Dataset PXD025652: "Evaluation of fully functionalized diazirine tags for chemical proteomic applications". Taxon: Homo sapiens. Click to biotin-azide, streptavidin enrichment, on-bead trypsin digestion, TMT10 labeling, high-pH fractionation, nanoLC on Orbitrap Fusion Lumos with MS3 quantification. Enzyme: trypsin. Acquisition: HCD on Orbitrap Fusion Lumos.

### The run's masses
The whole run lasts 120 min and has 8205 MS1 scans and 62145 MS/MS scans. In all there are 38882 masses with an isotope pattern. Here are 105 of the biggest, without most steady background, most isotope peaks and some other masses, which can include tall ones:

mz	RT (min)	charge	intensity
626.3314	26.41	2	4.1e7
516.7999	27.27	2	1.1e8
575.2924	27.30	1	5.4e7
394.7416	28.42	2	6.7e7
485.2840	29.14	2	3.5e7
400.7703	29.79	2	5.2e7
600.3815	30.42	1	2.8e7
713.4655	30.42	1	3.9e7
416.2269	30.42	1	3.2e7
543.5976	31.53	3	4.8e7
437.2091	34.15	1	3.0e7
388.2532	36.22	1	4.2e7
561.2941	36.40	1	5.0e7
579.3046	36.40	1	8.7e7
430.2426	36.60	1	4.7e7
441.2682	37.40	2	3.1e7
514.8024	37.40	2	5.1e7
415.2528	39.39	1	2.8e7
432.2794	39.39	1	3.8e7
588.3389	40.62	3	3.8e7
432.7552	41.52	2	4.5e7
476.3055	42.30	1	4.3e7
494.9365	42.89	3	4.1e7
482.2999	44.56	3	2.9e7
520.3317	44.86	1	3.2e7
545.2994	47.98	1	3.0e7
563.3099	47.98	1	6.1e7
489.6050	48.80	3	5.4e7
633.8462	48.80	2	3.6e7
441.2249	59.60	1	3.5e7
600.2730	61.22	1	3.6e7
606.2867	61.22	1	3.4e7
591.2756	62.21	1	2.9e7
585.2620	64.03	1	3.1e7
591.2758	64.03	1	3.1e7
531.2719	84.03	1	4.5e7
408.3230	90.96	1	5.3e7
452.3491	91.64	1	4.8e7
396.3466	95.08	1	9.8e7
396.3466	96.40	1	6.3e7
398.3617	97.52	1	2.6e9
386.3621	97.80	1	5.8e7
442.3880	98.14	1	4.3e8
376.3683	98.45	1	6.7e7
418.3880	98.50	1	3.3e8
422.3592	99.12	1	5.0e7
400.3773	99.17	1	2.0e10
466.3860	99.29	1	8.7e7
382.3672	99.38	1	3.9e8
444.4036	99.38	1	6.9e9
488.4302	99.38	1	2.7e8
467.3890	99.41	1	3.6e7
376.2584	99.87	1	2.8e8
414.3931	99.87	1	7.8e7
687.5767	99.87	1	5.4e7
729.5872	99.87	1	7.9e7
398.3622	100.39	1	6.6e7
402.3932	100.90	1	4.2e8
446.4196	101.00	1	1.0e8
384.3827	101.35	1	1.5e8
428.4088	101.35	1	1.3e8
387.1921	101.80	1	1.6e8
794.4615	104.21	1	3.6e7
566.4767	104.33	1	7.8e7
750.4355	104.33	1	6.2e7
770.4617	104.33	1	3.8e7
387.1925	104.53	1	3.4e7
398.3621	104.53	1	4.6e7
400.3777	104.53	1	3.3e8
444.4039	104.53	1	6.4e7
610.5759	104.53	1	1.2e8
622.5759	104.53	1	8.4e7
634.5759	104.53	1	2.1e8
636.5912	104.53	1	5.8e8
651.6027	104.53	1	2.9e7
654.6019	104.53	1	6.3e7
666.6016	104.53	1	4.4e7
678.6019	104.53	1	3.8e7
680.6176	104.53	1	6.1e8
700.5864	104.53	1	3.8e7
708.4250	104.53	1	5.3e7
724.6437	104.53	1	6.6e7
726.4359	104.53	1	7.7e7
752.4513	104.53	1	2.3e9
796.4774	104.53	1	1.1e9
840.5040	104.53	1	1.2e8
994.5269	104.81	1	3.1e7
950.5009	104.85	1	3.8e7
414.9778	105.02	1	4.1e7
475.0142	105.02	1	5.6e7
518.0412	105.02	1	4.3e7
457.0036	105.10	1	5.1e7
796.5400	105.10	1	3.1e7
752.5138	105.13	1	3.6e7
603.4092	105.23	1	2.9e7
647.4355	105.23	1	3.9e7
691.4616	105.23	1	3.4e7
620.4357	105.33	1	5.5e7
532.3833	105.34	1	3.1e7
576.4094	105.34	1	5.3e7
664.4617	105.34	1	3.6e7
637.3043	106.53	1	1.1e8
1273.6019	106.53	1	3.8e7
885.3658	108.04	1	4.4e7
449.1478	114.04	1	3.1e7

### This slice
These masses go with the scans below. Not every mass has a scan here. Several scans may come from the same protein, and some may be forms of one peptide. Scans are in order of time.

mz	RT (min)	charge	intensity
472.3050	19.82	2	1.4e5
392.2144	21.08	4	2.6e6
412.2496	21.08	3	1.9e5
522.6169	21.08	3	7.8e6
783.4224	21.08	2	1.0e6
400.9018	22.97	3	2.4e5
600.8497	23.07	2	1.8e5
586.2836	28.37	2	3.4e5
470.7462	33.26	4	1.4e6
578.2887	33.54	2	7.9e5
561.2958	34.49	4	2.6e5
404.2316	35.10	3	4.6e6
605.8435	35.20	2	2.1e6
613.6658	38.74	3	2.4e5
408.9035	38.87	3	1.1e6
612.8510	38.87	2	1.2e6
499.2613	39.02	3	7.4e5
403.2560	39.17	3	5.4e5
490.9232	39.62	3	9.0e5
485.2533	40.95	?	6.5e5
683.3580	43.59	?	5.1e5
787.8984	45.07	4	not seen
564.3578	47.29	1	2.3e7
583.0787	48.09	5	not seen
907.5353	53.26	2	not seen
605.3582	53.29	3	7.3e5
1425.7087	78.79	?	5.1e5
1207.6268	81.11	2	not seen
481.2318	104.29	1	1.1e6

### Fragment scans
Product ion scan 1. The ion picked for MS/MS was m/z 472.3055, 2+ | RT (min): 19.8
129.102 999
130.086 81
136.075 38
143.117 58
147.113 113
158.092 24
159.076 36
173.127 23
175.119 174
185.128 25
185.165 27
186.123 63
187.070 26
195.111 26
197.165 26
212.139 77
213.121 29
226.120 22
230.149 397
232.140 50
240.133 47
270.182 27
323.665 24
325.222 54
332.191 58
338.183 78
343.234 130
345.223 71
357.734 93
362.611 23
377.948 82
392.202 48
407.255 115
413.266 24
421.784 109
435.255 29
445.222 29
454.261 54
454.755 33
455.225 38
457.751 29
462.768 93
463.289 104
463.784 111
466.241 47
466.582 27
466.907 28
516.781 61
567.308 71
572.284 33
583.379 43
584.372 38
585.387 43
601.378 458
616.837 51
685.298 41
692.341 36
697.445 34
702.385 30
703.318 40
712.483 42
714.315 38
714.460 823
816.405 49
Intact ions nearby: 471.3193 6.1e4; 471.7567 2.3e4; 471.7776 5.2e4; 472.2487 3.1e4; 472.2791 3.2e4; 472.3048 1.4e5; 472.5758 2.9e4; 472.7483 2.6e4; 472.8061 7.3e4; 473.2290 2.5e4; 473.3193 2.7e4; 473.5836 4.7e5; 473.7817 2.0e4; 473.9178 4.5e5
Peptide: TKIQKLGR
Confidence in the match: very high, 99%
Alternative assignments: none
Ion assignments:
  175.119 y1+ +R
  232.140 y2+ +G
  345.223 y3+ +L
  601.378 y5+ +QK
  714.460 y6+ +I
  357.734 y6++
  421.784 y7++ +K
  230.149 b2+ +TK
  343.234 b3+ +I
  158.092 y1-NH3+
  413.266 y7-NH3++
  212.139 b2-H2O+
  213.121 b2-NH3+
  325.222 b3-H2O+
  454.261 b4-NH3+

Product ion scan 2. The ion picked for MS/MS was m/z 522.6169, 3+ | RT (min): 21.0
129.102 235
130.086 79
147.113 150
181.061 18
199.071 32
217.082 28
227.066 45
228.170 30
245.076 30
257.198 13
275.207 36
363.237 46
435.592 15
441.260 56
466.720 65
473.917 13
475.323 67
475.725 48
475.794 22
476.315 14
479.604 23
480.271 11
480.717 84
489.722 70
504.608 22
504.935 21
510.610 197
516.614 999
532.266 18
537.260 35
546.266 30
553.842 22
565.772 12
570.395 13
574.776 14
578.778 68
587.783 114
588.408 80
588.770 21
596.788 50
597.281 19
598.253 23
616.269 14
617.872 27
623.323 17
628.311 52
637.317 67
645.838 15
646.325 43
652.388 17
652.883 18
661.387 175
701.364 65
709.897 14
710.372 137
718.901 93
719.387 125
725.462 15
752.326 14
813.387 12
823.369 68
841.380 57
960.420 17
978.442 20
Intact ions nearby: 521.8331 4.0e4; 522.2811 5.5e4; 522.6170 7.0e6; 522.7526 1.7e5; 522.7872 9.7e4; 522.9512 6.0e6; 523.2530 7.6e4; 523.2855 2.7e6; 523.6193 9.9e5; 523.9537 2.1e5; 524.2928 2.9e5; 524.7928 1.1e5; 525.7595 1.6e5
Peptide: EDSQRPGAHLTVKK
Confidence in the match: very high, 99%
Alternative assignments: none
Ion assignments:
  147.113 y1+ +K
  275.207 y2+ +K
  475.323 y4+ +TV
  588.408 y5+ +L
  725.462 y6+ +H
  363.237 y6++
  475.794 y9++ +PGA
  553.842 y10++ +R
  617.872 y11++ +Q
  661.387 y12++ +S
  441.260 y12+++
  718.901 y13++ +D
  479.604 y13+++
  245.076 b2+ +ED
  616.269 b5+ +SQR
  841.380 b8+ +PGA
  978.442 b9+ +H
  489.722 b9++
  546.266 b10++ +L
  596.788 b11++ +T
  646.325 b12++ +V
  710.372 b13++ +K
  129.102 y1-H2O+
  130.086 y1-NH3+
  257.198 y2-H2O+
  570.395 y5-H2O+
  652.388 y12-H2O++
  709.897 y13-H2O++
  227.066 b2-H2O+
  598.253 b5-H2O+
  752.326 b7-H2O+
  823.369 b8-H2O+
  960.420 b9-H2O+
  480.717 b9-H2O++
  537.260 b10-H2O++
  587.783 b11-H2O++
  637.317 b12-H2O++
  701.364 b13-H2O++
  217.082 a2+
  813.387 a8+
  516.614 precursor-H2O+++
  228.170 int VK

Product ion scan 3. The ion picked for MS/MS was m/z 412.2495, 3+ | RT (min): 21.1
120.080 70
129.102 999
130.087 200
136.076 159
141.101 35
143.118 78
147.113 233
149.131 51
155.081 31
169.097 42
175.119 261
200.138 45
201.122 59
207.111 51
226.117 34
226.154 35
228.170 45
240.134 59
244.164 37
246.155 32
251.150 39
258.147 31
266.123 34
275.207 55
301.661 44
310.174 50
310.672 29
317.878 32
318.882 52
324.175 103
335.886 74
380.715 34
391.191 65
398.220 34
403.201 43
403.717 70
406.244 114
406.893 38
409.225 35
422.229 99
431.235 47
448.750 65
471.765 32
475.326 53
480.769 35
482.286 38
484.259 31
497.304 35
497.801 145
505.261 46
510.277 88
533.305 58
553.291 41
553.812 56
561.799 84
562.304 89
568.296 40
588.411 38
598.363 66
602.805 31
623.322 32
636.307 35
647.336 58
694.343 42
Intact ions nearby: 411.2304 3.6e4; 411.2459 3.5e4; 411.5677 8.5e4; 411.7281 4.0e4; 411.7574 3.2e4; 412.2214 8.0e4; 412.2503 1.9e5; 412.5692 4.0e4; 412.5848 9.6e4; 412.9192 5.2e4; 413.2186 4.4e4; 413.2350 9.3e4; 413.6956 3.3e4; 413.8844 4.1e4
Compared with scan 2, this peptide measures about 331.10 Da lighter. The two peak together, so the shorter may have broken off the longer in the ion source. Recurring here: scan 2's y1+, y2+, y4+ and y5+. Moved by the same mass, divided by the ion's charge: that scan's b8+ to 510.277 (b5+ here), b9+ to 647.336 (b6+ here), b9++ to 324.175 (b6++ here), b10++ to 380.715 (b7++ here), b11++ to 431.235 (b8++ here).
Peptide: QRPGAHLTVKK
Confidence in the match: very high, 98%
Alternative assignments: none
Ion assignments:
  147.113 y1+ +K
  275.207 y2+ +K
  475.326 y4+ +TV
  588.411 y5+ +L
  510.277 b5+
  647.336 b6+ +H
  324.175 b6++
  380.715 b7++ +L
  431.235 b8++ +T
  480.769 b9++ +V
  129.102 y1-H2O+
  130.087 y1-NH3+
  422.229 b8-H2O++
  471.765 b9-H2O++
  482.286 a5+
  406.244 precursor-H2O+++
  226.117 int PGA
  266.123 int GAH

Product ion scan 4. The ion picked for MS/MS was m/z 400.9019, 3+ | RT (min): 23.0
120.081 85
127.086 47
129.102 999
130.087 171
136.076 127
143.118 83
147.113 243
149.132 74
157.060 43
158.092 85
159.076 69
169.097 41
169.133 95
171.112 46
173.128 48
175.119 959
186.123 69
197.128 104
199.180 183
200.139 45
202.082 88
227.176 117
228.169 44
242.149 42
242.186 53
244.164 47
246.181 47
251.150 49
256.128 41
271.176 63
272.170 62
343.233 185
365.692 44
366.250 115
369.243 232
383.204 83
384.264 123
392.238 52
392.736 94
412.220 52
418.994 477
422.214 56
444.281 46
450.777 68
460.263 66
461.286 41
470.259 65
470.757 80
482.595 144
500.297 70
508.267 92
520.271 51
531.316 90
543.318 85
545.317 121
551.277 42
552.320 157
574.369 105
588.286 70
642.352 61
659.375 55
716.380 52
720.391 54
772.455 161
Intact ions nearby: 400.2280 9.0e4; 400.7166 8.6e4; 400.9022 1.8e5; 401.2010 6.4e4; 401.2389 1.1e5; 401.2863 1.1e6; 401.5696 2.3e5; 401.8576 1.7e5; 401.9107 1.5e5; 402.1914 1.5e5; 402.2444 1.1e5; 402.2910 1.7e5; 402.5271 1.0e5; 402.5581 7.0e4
Peptide: SNVKIQSTPVK
Confidence in the match: very high, 99%
Alternative assignments: none
Ion assignments:
  147.113 y1+ +K
  246.181 y2+ +V
  343.233 y3+ +P
  444.281 y4+ +T
  531.316 y5+ +S
  659.375 y6+ +Q
  772.455 y7+ +I
  450.777 y8++ +K
  202.082 b2+ +SN
  129.102 y1-H2O+
  130.087 y1-NH3+
  228.169 y2-H2O+
  642.352 y6-NH3+
  412.220 b4-NH3+

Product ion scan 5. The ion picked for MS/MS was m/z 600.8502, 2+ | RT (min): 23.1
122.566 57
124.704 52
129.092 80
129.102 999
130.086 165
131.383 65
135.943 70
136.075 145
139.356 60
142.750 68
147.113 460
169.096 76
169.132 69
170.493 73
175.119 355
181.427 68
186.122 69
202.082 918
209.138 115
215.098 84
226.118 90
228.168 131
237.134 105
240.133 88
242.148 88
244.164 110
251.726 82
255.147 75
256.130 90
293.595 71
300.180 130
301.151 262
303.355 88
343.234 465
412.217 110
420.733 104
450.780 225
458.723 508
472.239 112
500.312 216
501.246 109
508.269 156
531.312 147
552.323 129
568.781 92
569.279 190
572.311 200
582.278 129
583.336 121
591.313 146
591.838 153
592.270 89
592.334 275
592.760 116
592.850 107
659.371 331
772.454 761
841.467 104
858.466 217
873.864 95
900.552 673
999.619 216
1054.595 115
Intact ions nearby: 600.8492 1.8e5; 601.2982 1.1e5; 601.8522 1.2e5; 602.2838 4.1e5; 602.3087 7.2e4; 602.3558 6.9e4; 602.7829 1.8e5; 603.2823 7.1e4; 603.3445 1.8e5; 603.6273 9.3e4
Same neutral mass as scan 4, in a different charge state and at about the same time. The peaks in common include scan 4's b2+, y1+, y3+, y5+, y6+, y7+ and y8++.
Peptide: SNVKIQSTPVK
Confidence in the match: very high, 99%
Alternative assignments: none
Ion assignments:
  147.113 y1+ +K
  343.234 y3+ +PV
  531.312 y5+ +ST
  659.371 y6+ +Q
  772.454 y7+ +I
  900.552 y8+ +K
  450.780 y8++
  999.619 y9+ +V
  500.312 y9++
  202.082 b2+ +SN
  301.151 b3+ +V
  858.466 b8+
  1054.595 b10+ +PV
  129.102 y1-H2O+
  130.086 y1-NH3+
  228.168 y2-H2O+
  412.217 b4-NH3+
  420.733 b8-H2O++
  591.838 precursor-H2O++
  592.334 precursor-NH3++
  242.148 int IQ

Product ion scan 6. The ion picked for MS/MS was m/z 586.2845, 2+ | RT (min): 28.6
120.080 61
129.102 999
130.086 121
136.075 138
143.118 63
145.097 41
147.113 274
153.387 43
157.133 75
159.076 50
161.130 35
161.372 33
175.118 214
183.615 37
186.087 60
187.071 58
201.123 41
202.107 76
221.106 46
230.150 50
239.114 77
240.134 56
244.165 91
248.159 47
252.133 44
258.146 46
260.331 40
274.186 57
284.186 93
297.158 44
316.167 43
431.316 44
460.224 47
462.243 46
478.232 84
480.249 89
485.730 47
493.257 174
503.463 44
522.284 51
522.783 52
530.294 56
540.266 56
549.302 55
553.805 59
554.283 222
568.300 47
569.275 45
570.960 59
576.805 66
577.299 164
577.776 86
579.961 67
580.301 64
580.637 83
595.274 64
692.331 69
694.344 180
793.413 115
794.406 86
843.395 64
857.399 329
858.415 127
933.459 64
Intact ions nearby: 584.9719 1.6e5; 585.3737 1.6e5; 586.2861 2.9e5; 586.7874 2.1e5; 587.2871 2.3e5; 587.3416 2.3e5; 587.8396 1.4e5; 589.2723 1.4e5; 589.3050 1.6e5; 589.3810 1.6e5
Peptide: GEKYVDM(ox)SVK
Confidence in the match: very high, 99%
Alternative assignments: none
Ion assignments:
  147.113 y1+ +K
  480.249 y4+ +M(ox)SV
  595.274 y5+ +D
  694.344 y6+ +V
  857.399 y7+ +Y
  493.257 y8++ +K
  187.071 b2+ +GE
  478.232 b4+ +KY
  577.299 b5+ +V
  692.331 b6+ +D
  129.102 y1-H2O+
  130.086 y1-NH3+
  462.243 y4-H2O+
  793.413 y7-CH4SO+
  297.158 b3-H2O+
  460.224 b4-H2O+
  159.076 a2+
  549.302 a5+
  577.776 precursor-NH3++
  136.075 Imm-Y

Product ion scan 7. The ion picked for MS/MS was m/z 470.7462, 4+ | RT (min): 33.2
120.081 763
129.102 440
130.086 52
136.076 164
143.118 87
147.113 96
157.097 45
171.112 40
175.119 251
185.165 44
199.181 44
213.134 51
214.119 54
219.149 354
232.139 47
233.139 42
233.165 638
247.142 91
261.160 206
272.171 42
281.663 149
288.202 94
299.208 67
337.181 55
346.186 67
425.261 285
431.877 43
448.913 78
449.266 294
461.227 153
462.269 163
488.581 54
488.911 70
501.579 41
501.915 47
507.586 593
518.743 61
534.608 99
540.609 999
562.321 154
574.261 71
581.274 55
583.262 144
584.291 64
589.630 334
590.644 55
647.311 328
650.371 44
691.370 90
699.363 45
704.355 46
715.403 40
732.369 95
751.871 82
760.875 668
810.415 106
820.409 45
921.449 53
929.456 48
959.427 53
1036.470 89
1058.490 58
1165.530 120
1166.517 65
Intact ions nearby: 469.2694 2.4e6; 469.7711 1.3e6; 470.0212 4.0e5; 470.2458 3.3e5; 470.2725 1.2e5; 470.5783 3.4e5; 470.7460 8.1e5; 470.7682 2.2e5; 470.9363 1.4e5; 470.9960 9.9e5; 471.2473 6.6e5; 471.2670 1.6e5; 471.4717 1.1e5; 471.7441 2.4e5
Peptide: IFVGGIKEDTEEHHLR
Confidence in the match: low, 50%
Alternative assignments: LFVGGIKEDTEEHHLR - low, 50%
These differ only by I and L, which have the same mass.
Ion assignments under the best match:
  175.119 y1+ +R
  288.202 y2+ +L
  425.261 y3+ +H
  213.134 y3++
  562.321 y4+ +H
  281.663 y4++
  691.370 y5+ +E
  346.186 y5++
  820.409 y6+ +E
  921.449 y7+ +T
  461.227 y7++
  1036.470 y8+ +D
  518.743 y8++
  1165.530 y9+ +E
  583.262 y9++
  647.311 y10++ +K
  431.877 y10+++
  732.369 y12++ +GI
  488.581 y12+++
  760.875 y13++ +G
  507.586 y13+++
  810.415 y14++ +V
  540.609 y14+++
  589.630 y15+++ +F
  261.160 b2+ +IF
  337.181 y5-H2O++
  574.261 y9-H2O++
  751.871 y13-H2O++
  233.165 a2+
  129.102 int VG-CO
  143.118 int GI-CO
  157.097 int VG
  171.112 int GI
  214.119 int VGG
  219.149 int FV-CO
  247.142 int FV
  299.208 int GIK
  120.081 Imm-F
  488.911 y12+++ isotope

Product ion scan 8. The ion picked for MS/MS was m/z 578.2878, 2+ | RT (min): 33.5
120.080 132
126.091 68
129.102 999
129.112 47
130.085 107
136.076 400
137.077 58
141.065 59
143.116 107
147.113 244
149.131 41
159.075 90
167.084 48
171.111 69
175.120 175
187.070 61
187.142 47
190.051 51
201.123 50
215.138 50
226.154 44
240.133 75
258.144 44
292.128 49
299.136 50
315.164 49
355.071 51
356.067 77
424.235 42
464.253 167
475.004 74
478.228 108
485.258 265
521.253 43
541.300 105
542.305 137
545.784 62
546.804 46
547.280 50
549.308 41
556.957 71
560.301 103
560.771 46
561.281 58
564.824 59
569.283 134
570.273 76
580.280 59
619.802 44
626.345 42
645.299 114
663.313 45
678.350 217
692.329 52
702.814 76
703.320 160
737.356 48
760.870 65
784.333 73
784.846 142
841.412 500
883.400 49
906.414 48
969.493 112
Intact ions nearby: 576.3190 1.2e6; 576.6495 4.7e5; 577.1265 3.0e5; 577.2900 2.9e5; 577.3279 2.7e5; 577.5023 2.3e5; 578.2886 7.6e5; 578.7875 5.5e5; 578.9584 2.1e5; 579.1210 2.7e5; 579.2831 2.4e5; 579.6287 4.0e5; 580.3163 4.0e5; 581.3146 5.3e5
Relative to scan 6, the neutral mass is about 15.99 Da lighter. Shared peaks include that scan's b2+, b4+, b6+ and y1+. Shifted by that mass, divided by the ion's charge: that scan's y4+ to 464.253, y6+ to 678.350, y7+ to 841.412, y8++ to 485.258.
Peptide: GEKYVDMSVK
Confidence in the match: very high, 99%
Alternative assignments: none
Ion assignments:
  147.113 y1+ +K
  464.253 y4+ +MSV
  678.350 y6+ +VD
  841.412 y7+ +Y
  969.493 y8+ +K
  485.258 y8++
  187.070 b2+ +GE
  315.164 b3+ +K
  478.228 b4+ +Y
  692.329 b6+ +VD
  129.102 y1-H2O+
  130.085 y1-NH3+
  159.075 a2+
  569.283 precursor-H2O++
  136.076 Imm-Y
  137.077 Imm-Y isotope

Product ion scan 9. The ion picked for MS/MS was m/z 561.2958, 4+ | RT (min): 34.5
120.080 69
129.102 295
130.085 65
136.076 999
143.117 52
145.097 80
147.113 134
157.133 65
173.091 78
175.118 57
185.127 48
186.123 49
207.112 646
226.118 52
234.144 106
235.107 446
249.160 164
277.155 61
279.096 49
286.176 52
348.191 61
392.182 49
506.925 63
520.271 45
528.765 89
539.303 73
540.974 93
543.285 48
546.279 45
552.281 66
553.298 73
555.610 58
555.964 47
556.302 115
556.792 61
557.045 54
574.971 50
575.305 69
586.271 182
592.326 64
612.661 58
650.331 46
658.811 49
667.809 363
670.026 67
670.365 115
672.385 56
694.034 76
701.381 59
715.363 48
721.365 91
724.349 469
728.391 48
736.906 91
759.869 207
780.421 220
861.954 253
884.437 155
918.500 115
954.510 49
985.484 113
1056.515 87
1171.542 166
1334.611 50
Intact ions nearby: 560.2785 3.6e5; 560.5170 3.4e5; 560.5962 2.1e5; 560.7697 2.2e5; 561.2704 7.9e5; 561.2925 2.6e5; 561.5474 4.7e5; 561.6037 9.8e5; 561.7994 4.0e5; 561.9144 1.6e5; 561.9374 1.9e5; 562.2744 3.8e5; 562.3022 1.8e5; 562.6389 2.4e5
Peptide: YATALYSAASKQNKLEQVEK
Confidence in the match: high, 90%
Alternative assignments: none
Ion assignments:
  147.113 y1+ +K
  701.381 y12++
  736.906 y13++ +A
  780.421 y14++ +S
  861.954 y15++ +Y
  574.971 y15+++
  918.500 y16++ +L
  612.661 y16+++
  670.026 y18+++ +TA
  235.107 b2+ +YA
  520.271 b5+ +TAL
  129.102 y1-H2O+
  130.085 y1-NH3+
  207.112 a2+
  556.792 precursor-H2O++++
  557.045 precursor-NH3++++
  145.097 int AT-CO
  157.133 int AL-CO
  173.091 int AT
  185.127 int AL
  249.160 int LY-CO
  277.155 int LY
  286.176 int TAL
  136.076 Imm-Y
  575.305 y15+++ isotope
  670.365 y18+++ isotope
Further peaks fit a co-eluting peptide: YALYDATYETKESK (3+), giving y2+ 234.144, b3+ 348.191, y5+ 592.326, y7+ 884.437, y8+ 985.484, y9+ 1056.515, y10+ 1171.542, y11+ 1334.611

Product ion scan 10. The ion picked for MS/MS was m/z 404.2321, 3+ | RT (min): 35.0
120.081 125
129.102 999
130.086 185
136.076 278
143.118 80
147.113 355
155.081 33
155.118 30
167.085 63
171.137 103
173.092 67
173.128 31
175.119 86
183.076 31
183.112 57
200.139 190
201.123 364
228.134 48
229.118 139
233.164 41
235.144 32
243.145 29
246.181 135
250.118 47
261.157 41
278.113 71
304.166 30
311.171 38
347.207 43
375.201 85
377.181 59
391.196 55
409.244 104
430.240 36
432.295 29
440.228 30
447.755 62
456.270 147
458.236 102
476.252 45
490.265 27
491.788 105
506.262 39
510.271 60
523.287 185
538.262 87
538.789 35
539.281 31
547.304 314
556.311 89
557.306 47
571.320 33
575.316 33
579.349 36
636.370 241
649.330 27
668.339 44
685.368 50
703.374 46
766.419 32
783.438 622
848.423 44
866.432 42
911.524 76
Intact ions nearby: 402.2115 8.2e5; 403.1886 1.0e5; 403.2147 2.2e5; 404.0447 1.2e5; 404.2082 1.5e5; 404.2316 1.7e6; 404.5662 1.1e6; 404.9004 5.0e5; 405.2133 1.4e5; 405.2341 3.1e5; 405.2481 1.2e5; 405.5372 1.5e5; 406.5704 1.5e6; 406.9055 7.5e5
Peptide: VEAKFINYVK
Confidence in the match: very high, 99%
Alternative assignments: none
Ion assignments:
  147.113 y1+ +K
  246.181 y2+ +V
  409.244 y3+ +Y
  523.287 y4+ +N
  636.370 y5+ +I
  783.438 y6+ +F
  456.270 y7++ +K
  491.788 y8++ +A
  556.311 y9++ +E
  229.118 b2+ +VE
  575.316 b5+ +AKF
  129.102 y1-H2O+
  130.086 y1-NH3+
  506.262 y4-NH3+
  766.419 y6-NH3+
  447.755 y7-NH3++
  547.304 y9-H2O++
  557.306 b5-H2O+
  201.123 a2+
  200.139 int AK
  228.134 int IN
  233.164 int FI-CO
  250.118 int NY-CO
  261.157 int FI
  278.113 int NY
  347.207 int AKF
  375.201 int FIN
  377.181 int NYV
  391.196 int INY
  476.252 int EAKF
  490.265 int INYV
  538.262 int FINY
  120.081 Imm-F
  136.076 Imm-Y

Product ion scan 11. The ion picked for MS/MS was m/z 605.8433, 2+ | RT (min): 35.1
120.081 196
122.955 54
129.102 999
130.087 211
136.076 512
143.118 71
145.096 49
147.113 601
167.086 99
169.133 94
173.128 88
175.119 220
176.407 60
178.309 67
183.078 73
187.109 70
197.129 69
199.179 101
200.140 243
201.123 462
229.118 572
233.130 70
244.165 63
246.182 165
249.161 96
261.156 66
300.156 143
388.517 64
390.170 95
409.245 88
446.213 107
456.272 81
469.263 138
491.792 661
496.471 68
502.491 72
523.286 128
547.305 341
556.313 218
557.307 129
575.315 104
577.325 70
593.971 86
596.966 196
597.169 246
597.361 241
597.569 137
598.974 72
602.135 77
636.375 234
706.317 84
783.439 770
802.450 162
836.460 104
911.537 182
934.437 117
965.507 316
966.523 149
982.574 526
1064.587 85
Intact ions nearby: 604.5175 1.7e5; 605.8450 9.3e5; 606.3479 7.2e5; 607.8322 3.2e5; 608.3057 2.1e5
Same neutral mass as scan 10, in a different charge state and at about the same time. Shared peaks include scan 10's y2+, y3+, y4+, y5+, y6+, y7++, y8++ and y9++.
Peptide: VEAKFINYVK
Confidence in the match: very high, 99%
Alternative assignments: none
Ion assignments:
  147.113 y1+ +K
  246.182 y2+ +V
  409.245 y3+ +Y
  523.286 y4+ +N
  636.375 y5+ +I
  783.439 y6+ +F
  911.537 y7+ +K
  456.272 y7++
  982.574 y8+ +A
  491.792 y8++
  556.313 y9++ +E
  229.118 b2+ +VE
  300.156 b3+ +A
  575.315 b5+ +KF
  802.450 b7+ +IN
  965.507 b8+ +Y
  1064.587 b9+ +V
  129.102 y1-H2O+
  130.087 y1-NH3+
  547.305 y9-H2O++
  557.307 b5-H2O+
  201.123 a2+
  200.140 int AK
  120.081 Imm-F
  136.076 Imm-Y

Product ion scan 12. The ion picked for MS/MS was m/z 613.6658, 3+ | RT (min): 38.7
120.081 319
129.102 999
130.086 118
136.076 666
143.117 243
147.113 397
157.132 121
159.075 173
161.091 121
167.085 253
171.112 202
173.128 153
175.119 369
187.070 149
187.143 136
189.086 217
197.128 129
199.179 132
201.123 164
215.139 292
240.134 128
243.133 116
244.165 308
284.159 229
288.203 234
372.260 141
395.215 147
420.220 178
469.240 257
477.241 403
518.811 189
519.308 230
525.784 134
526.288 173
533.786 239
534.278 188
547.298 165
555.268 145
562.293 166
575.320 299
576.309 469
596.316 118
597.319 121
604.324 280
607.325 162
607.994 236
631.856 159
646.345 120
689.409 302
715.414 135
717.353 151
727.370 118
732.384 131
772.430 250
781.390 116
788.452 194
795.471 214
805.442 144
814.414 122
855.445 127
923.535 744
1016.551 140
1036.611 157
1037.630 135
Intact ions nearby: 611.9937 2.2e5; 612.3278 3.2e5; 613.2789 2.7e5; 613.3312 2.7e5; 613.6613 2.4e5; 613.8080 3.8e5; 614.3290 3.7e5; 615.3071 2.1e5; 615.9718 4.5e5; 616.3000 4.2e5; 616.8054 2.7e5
Peptide: not identified

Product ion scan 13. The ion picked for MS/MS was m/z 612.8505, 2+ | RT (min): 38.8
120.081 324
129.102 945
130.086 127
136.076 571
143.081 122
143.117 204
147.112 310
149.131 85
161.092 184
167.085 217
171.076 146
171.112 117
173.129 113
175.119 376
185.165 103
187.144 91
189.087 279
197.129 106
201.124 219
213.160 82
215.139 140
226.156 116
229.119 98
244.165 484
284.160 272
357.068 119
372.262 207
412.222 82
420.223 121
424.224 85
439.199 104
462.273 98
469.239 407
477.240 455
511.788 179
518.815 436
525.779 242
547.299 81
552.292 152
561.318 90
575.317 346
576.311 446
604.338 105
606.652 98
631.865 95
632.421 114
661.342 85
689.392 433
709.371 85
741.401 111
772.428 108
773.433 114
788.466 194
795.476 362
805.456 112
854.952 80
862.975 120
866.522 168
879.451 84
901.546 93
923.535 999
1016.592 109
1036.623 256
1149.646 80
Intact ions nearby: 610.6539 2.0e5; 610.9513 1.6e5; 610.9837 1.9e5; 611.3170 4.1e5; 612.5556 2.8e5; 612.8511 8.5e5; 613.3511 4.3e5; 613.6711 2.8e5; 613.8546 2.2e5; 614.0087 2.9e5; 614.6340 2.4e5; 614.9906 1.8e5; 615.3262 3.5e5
Peptide: STIGAYFLKPK
Confidence in the match: very high, 99%
Alternative assignments: none
Ion assignments:
  147.112 y1+ +K
  244.165 y2+ +P
  372.262 y3+ +K
  632.421 y5+ +FL
  795.476 y6+ +Y
  866.522 y7+ +A
  923.535 y8+ +G
  462.273 y8++
  1036.623 y9+ +I
  518.815 y9++
  189.087 b2+ +ST
  129.102 y1-H2O+
  130.086 y1-NH3+
  226.156 y2-H2O+
  171.076 b2-H2O+
  284.160 b3-H2O+
  412.222 b5-H2O+
  161.092 a2+
  604.338 precursor-NH3++
  143.117 int IG-CO
  171.112 int IG
  187.144 int TI-CO
  197.129 int TI-H2O
  215.139 int TI
  424.224 int YFL
  439.199 int GAYF
  120.081 Imm-F
  136.076 Imm-Y
Further peaks fit a co-eluting peptide: LDKSQIHDIVLVGGSTR (3+), giving y1+ 175.119, b2+ 229.119, y4+ 420.223, y5+ 477.240, y6+ 576.311, y7+ 689.392, y8+ 788.466, y9+ 901.546

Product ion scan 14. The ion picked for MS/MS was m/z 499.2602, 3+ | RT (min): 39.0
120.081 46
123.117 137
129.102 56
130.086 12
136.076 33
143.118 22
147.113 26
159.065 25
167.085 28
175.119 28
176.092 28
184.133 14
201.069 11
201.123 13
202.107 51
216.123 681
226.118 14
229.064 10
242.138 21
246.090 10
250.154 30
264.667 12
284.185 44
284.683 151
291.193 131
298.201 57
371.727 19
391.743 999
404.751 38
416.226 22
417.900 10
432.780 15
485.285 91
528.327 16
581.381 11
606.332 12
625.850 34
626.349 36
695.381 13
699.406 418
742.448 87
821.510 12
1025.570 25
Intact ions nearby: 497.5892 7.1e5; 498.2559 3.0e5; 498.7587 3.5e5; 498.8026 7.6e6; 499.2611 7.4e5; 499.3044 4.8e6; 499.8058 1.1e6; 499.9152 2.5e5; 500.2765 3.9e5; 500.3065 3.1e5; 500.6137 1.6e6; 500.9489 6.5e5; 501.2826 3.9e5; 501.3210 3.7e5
Peptide: MNPQSAFFQGKLK
Confidence in the match: high, 90%
Alternative assignments: none
Ion assignments:
  147.113 y1+ +K
  1025.570 y9+
  625.850 y11++ +PQ
  246.090 b2+ +MN
  129.102 y1-H2O+
  130.086 y1-NH3+
  229.064 b2-NH3+
  120.081 Imm-F
  626.349 y11++ isotope

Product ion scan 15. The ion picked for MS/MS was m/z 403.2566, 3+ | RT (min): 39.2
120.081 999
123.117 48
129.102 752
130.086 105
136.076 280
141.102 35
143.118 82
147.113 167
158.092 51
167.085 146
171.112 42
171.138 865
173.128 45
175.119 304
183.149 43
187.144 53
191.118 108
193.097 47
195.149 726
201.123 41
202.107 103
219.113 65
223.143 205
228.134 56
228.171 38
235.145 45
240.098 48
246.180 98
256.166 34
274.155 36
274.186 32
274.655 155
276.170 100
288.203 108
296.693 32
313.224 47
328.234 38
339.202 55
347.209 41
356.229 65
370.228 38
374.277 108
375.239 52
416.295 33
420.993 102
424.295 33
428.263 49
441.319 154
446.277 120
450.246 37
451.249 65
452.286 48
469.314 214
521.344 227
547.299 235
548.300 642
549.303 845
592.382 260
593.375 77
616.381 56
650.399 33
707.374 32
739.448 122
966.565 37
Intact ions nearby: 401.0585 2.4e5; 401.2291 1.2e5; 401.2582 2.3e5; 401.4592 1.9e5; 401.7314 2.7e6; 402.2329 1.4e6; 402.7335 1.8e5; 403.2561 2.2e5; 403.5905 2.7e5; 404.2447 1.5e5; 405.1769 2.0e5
Peptide: KIGGIFAFKVK
Confidence in the match: very high, 99%
Alternative assignments: none
Ion assignments:
  147.113 y1+ +K
  246.180 y2+ +V
  374.277 y3+ +K
  521.344 y4+ +F
  592.382 y5+ +A
  296.693 y5++
  739.448 y6+ +F
  370.228 y6++
  966.565 y9+ +GGI
  356.229 b4+
  469.314 b5+ +I
  616.381 b6+ +F
  129.102 y1-H2O+
  130.086 y1-NH3+
  228.171 y2-H2O+
  141.102 b3-H2O++
  339.202 b4-NH3+
  452.286 b5-NH3+
  328.234 a4+
  441.319 a5+
  228.134 int IGG
  347.209 int AFK
  375.239 int FKV
  446.277 int AFKV
  120.081 Imm-F

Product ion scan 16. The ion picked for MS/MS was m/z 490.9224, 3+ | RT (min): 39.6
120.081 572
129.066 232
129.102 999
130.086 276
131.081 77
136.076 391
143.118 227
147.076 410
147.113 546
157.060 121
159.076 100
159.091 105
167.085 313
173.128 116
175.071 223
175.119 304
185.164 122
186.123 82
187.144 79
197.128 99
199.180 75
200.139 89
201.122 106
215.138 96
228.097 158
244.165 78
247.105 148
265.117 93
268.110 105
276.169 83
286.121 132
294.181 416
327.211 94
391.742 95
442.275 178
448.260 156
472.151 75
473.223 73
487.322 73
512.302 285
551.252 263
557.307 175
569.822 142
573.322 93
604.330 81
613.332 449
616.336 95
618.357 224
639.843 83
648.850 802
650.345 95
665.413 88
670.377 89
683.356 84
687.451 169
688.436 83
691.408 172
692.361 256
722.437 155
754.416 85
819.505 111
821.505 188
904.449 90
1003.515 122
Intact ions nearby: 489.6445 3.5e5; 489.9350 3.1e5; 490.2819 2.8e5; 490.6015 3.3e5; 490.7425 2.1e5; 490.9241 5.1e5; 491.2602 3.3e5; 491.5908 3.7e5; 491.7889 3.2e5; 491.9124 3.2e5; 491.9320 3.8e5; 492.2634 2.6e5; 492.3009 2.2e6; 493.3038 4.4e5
Peptide: SSASDGFKANLVFK
Confidence in the match: very high, 99%
Alternative assignments: none
Ion assignments:
  147.113 y1+ +K
  294.181 y2+ +F
  197.128 y3++ +V
  691.408 y6+ +ANL
  819.505 y7+ +K
  512.302 y9++ +GF
  569.822 y10++ +D
  613.332 y11++ +S
  648.850 y12++ +A
  692.361 y13++ +S
  175.071 b2+ +SS
  129.102 y1-H2O+
  130.086 y1-NH3+
  276.169 y2-H2O+
  604.330 y11-H2O++
  639.843 y12-H2O++
  683.356 y13-H2O++
  157.060 b2-H2O+
  228.097 b3-H2O+
  147.076 a2+
  131.081 int SA-CO
  159.076 int SA
  200.139 int KA
  120.081 Imm-F

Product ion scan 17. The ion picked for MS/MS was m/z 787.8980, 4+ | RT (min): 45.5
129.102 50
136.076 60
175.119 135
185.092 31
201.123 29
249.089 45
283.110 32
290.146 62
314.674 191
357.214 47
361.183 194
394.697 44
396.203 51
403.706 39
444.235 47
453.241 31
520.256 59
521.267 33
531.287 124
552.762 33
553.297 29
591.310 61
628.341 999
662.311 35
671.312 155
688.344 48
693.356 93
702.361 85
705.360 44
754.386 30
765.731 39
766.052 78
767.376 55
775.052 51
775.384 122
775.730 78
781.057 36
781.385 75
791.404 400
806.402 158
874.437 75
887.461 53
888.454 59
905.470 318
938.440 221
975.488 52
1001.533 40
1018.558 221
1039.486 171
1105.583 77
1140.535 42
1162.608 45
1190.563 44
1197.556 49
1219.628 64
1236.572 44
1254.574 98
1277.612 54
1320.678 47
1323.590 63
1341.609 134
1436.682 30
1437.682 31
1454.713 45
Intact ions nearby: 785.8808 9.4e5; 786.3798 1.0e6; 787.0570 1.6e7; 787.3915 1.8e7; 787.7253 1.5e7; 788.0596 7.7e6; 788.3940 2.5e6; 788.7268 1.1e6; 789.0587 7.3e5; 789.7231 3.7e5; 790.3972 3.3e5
Peptide: SLIGN(deam)GQSPALPRPHSPLSAHAGNSPQDSPR as its M+2 isotope
Confidence in the match: low, 55%
Alternative assignments: none
Ion assignments:
  175.119 y1+ +R
  1236.572 y12+
  1323.590 y13+ +S
  662.311 y13++
  1436.682 y14+ +L
  767.376 y15++ +P
  201.123 b2+ +SL
  1437.682 y14+ isotope

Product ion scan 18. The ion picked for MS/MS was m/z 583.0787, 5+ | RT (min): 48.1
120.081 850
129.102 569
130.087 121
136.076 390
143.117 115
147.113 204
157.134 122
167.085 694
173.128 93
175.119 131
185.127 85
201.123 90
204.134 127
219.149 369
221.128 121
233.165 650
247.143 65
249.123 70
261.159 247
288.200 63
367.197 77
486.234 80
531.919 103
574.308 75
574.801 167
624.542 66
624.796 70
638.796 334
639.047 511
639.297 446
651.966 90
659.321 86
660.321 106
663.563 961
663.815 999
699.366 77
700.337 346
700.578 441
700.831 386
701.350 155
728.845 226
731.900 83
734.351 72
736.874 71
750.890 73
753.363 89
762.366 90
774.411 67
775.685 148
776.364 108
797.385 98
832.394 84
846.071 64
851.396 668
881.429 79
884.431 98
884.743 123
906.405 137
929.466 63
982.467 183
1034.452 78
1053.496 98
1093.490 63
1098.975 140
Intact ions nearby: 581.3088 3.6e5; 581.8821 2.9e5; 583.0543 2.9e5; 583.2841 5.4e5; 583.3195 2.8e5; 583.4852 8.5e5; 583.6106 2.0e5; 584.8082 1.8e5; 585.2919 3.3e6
Peptide: unknown

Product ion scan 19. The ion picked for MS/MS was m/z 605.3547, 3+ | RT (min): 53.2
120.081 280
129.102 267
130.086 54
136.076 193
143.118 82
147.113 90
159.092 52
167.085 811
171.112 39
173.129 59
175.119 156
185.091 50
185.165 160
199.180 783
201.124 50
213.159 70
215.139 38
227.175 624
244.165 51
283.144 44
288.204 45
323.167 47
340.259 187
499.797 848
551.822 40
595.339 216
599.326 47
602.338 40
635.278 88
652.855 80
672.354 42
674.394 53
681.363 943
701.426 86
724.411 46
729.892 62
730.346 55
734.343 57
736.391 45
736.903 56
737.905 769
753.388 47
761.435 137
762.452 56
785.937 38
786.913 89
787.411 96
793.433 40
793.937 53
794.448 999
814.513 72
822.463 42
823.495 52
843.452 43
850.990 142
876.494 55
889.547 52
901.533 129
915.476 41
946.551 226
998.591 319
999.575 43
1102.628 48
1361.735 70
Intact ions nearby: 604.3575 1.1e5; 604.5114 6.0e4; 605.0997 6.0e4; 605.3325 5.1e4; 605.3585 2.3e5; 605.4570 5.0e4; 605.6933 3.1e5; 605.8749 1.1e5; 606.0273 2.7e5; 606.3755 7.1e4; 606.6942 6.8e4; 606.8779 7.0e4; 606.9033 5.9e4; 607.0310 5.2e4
Peptide: LLLIGDSGVGKSC(cam)LLLR
Confidence in the match: very high, 99%
Alternative assignments: none
Ion assignments:
  175.119 y1+ +R
  288.204 y2+ +L
  761.435 y6+
  946.551 y8+ +GK
  551.822 y10++ +GV
  595.339 y11++ +S
  652.855 y12++ +D
  681.363 y13++ +G
  737.905 y14++ +I
  794.448 y15++ +L
  850.990 y16++ +L
  227.175 b2+ +LL
  340.259 b3+ +L
  672.354 y13-H2O++
  785.937 y15-NH3++
  199.180 a2+
  143.118 int IG-CO
  171.112 int IG

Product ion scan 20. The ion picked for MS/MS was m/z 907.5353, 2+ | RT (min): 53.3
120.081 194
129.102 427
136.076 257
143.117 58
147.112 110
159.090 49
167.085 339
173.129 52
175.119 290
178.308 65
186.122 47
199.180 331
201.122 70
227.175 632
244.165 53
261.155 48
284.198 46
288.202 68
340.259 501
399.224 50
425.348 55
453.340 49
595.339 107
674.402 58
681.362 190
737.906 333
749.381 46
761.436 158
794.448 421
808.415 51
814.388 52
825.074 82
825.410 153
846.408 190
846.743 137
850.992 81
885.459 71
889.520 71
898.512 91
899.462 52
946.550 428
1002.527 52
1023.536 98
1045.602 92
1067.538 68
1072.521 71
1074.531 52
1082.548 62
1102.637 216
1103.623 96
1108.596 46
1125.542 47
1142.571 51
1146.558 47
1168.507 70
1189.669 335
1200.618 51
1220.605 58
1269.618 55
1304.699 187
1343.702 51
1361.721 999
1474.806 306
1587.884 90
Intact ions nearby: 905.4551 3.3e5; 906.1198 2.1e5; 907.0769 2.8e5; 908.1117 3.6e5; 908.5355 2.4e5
Same neutral mass as scan 19, at another charge and at about the same time. The peaks in common include scan 19's y2+, y6+, y8+, y11++, y13++, y14++, y15++ and y16++.
Peptide: LLLIGDSGVGKSC(cam)LLLR
Confidence in the match: very high, 99%
Alternative assignments: none
Ion assignments:
  175.119 y1+ +R
  288.202 y2+ +L
  674.402 y5+ +C(cam)LL
  761.436 y6+ +S
  889.520 y7+ +K
  946.550 y8+ +G
  1102.637 y10+ +GV
  1189.669 y11+ +S
  595.339 y11++
  1304.699 y12+ +D
  1361.721 y13+ +G
  681.362 y13++
  1474.806 y14+ +I
  737.906 y14++
  1587.884 y15+ +L
  794.448 y15++
  850.992 y16++ +L
  227.175 b2+ +LL
  340.259 b3+ +L
  453.340 b4+ +I
  1343.702 y13-H2O+
  199.180 a2+
  425.348 a4+
  186.122 int GK
  284.198 int LIG
  399.224 int LIGD

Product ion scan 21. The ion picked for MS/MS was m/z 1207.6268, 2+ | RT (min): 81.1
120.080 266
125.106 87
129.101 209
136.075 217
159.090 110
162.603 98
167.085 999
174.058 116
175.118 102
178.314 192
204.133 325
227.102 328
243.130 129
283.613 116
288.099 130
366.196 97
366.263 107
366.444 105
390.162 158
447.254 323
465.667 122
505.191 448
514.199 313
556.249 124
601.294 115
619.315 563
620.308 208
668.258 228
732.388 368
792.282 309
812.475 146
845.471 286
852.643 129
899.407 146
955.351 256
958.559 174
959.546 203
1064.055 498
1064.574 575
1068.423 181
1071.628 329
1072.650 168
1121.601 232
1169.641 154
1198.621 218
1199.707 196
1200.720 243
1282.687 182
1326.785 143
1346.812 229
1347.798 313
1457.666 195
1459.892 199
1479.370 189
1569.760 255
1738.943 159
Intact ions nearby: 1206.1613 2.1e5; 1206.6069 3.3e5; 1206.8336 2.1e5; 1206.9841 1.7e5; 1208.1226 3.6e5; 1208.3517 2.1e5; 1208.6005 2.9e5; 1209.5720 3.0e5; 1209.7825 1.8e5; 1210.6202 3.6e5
Peptide: (ac)-MNPEYDYLFKLLLIGDSGVGK
Confidence in the match: high, 90%
Alternative assignments: none
Ion assignments:
  204.133 y2+ +GK
  447.254 y5+ +SGV
  619.315 y7+ +GD
  732.388 y8+ +I
  845.471 y9+ +L
  958.559 y10+ +L
  1071.628 y11+ +L
  1346.812 y13+ +FK
  1459.892 y14+ +L
  1064.055 y19++
  174.058 b1+ +(ac)-M
  288.099 b2+ +N
  514.199 b4+ +PE
  792.282 b6+ +YD
  955.351 b7+ +Y
  1068.423 b8+ +L
  1569.760 b12+
  129.101 y1-H2O+
  601.294 y7-H2O+
  1198.621 precursor-H2O++
  227.102 int PE
  390.162 int PEY
  505.191 int PEYD
  668.258 int PEYDY
  120.080 Imm-F
  136.075 Imm-Y

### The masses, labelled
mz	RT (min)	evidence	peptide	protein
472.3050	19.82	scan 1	TKIQKLGR	ATP5PO
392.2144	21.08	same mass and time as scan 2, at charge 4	EDSQRPGAHLTVKK	HNRNPA1 (or a close relative)
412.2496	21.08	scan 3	QRPGAHLTVKK	HNRNPA1 (or a close relative)
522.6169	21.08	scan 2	EDSQRPGAHLTVKK	HNRNPA1 (or a close relative)
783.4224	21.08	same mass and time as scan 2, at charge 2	EDSQRPGAHLTVKK	HNRNPA1 (or a close relative)
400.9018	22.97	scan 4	SNVKIQSTPVK	RAB1A
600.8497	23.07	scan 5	SNVKIQSTPVK	RAB1A
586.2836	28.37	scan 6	GEKYVDM(ox)SVK	ATP5PO
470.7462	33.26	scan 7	IFVGGIKEDTEEHHLR (I or L uncertain)	HNRNPA1 (or a close relative)
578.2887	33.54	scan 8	GEKYVDMSVK	ATP5PO
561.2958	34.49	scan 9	YATALYSAASKQNKLEQVEK	ATP5PO
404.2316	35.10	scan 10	VEAKFINYVK	NPM1
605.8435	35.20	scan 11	VEAKFINYVK	NPM1
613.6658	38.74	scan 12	unlabelled	-
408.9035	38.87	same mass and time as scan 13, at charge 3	STIGAYFLKPK	WDR36
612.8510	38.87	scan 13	STIGAYFLKPK	WDR36
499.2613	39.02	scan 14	MNPQSAFFQGKLK	SCP2
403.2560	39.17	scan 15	KIGGIFAFKVK	SCP2
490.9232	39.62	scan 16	SSASDGFKANLVFK	SCP2
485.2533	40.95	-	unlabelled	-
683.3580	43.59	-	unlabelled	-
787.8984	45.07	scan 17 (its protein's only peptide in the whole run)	SLIGN(deam)GQSPALPRPHSPLSAHAGNSPQDSPR as its M+2 isotope (uncertain)	MAST4, if the peptide is right (rests on one peptide)
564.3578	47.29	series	likely a PEG-type polymer or detergent, one of a series 44.026 Da apart in neutral mass	-
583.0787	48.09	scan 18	unlabelled	-
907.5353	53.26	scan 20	LLLIGDSGVGKSC(cam)LLLR	RAB1A (or a close relative)
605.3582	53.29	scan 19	LLLIGDSGVGKSC(cam)LLLR	RAB1A (or a close relative)
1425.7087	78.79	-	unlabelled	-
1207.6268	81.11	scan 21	(ac)-MNPEYDYLFKLLLIGDSGVGK	RAB1A (or a close relative)
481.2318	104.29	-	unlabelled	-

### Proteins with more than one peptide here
- Scans 1, 6, 8 and 9: 3 peptides of ATP synthase peripheral stalk subunit OSCP, mitochondrial (ATP5PO, P48047). These scans cover residues 41-60 and 190-207 of its 213 residues.
- Scans 2, 3 and 7: 3 peptides of Heterogeneous nuclear ribonucleoprotein A1 (HNRNPA1, P09651). These scans cover residues 93-122 of its 372 residues. Each could also come from a close relative.
- Scans 4, 5, 19, 20 and 21: 3 peptides of Ras-related protein Rab-1A (RAB1A, P62820). These scans cover residues 4-30 and 188-198 of its 205 residues. 2 of the peptides could also come from a close relative.
- Scans 14, 15 and 16: 3 peptides of Sterol carrier protein 2 (SCP2, P22307). These scans cover residues 425-438, 454-464 and 512-524 of its 547 residues.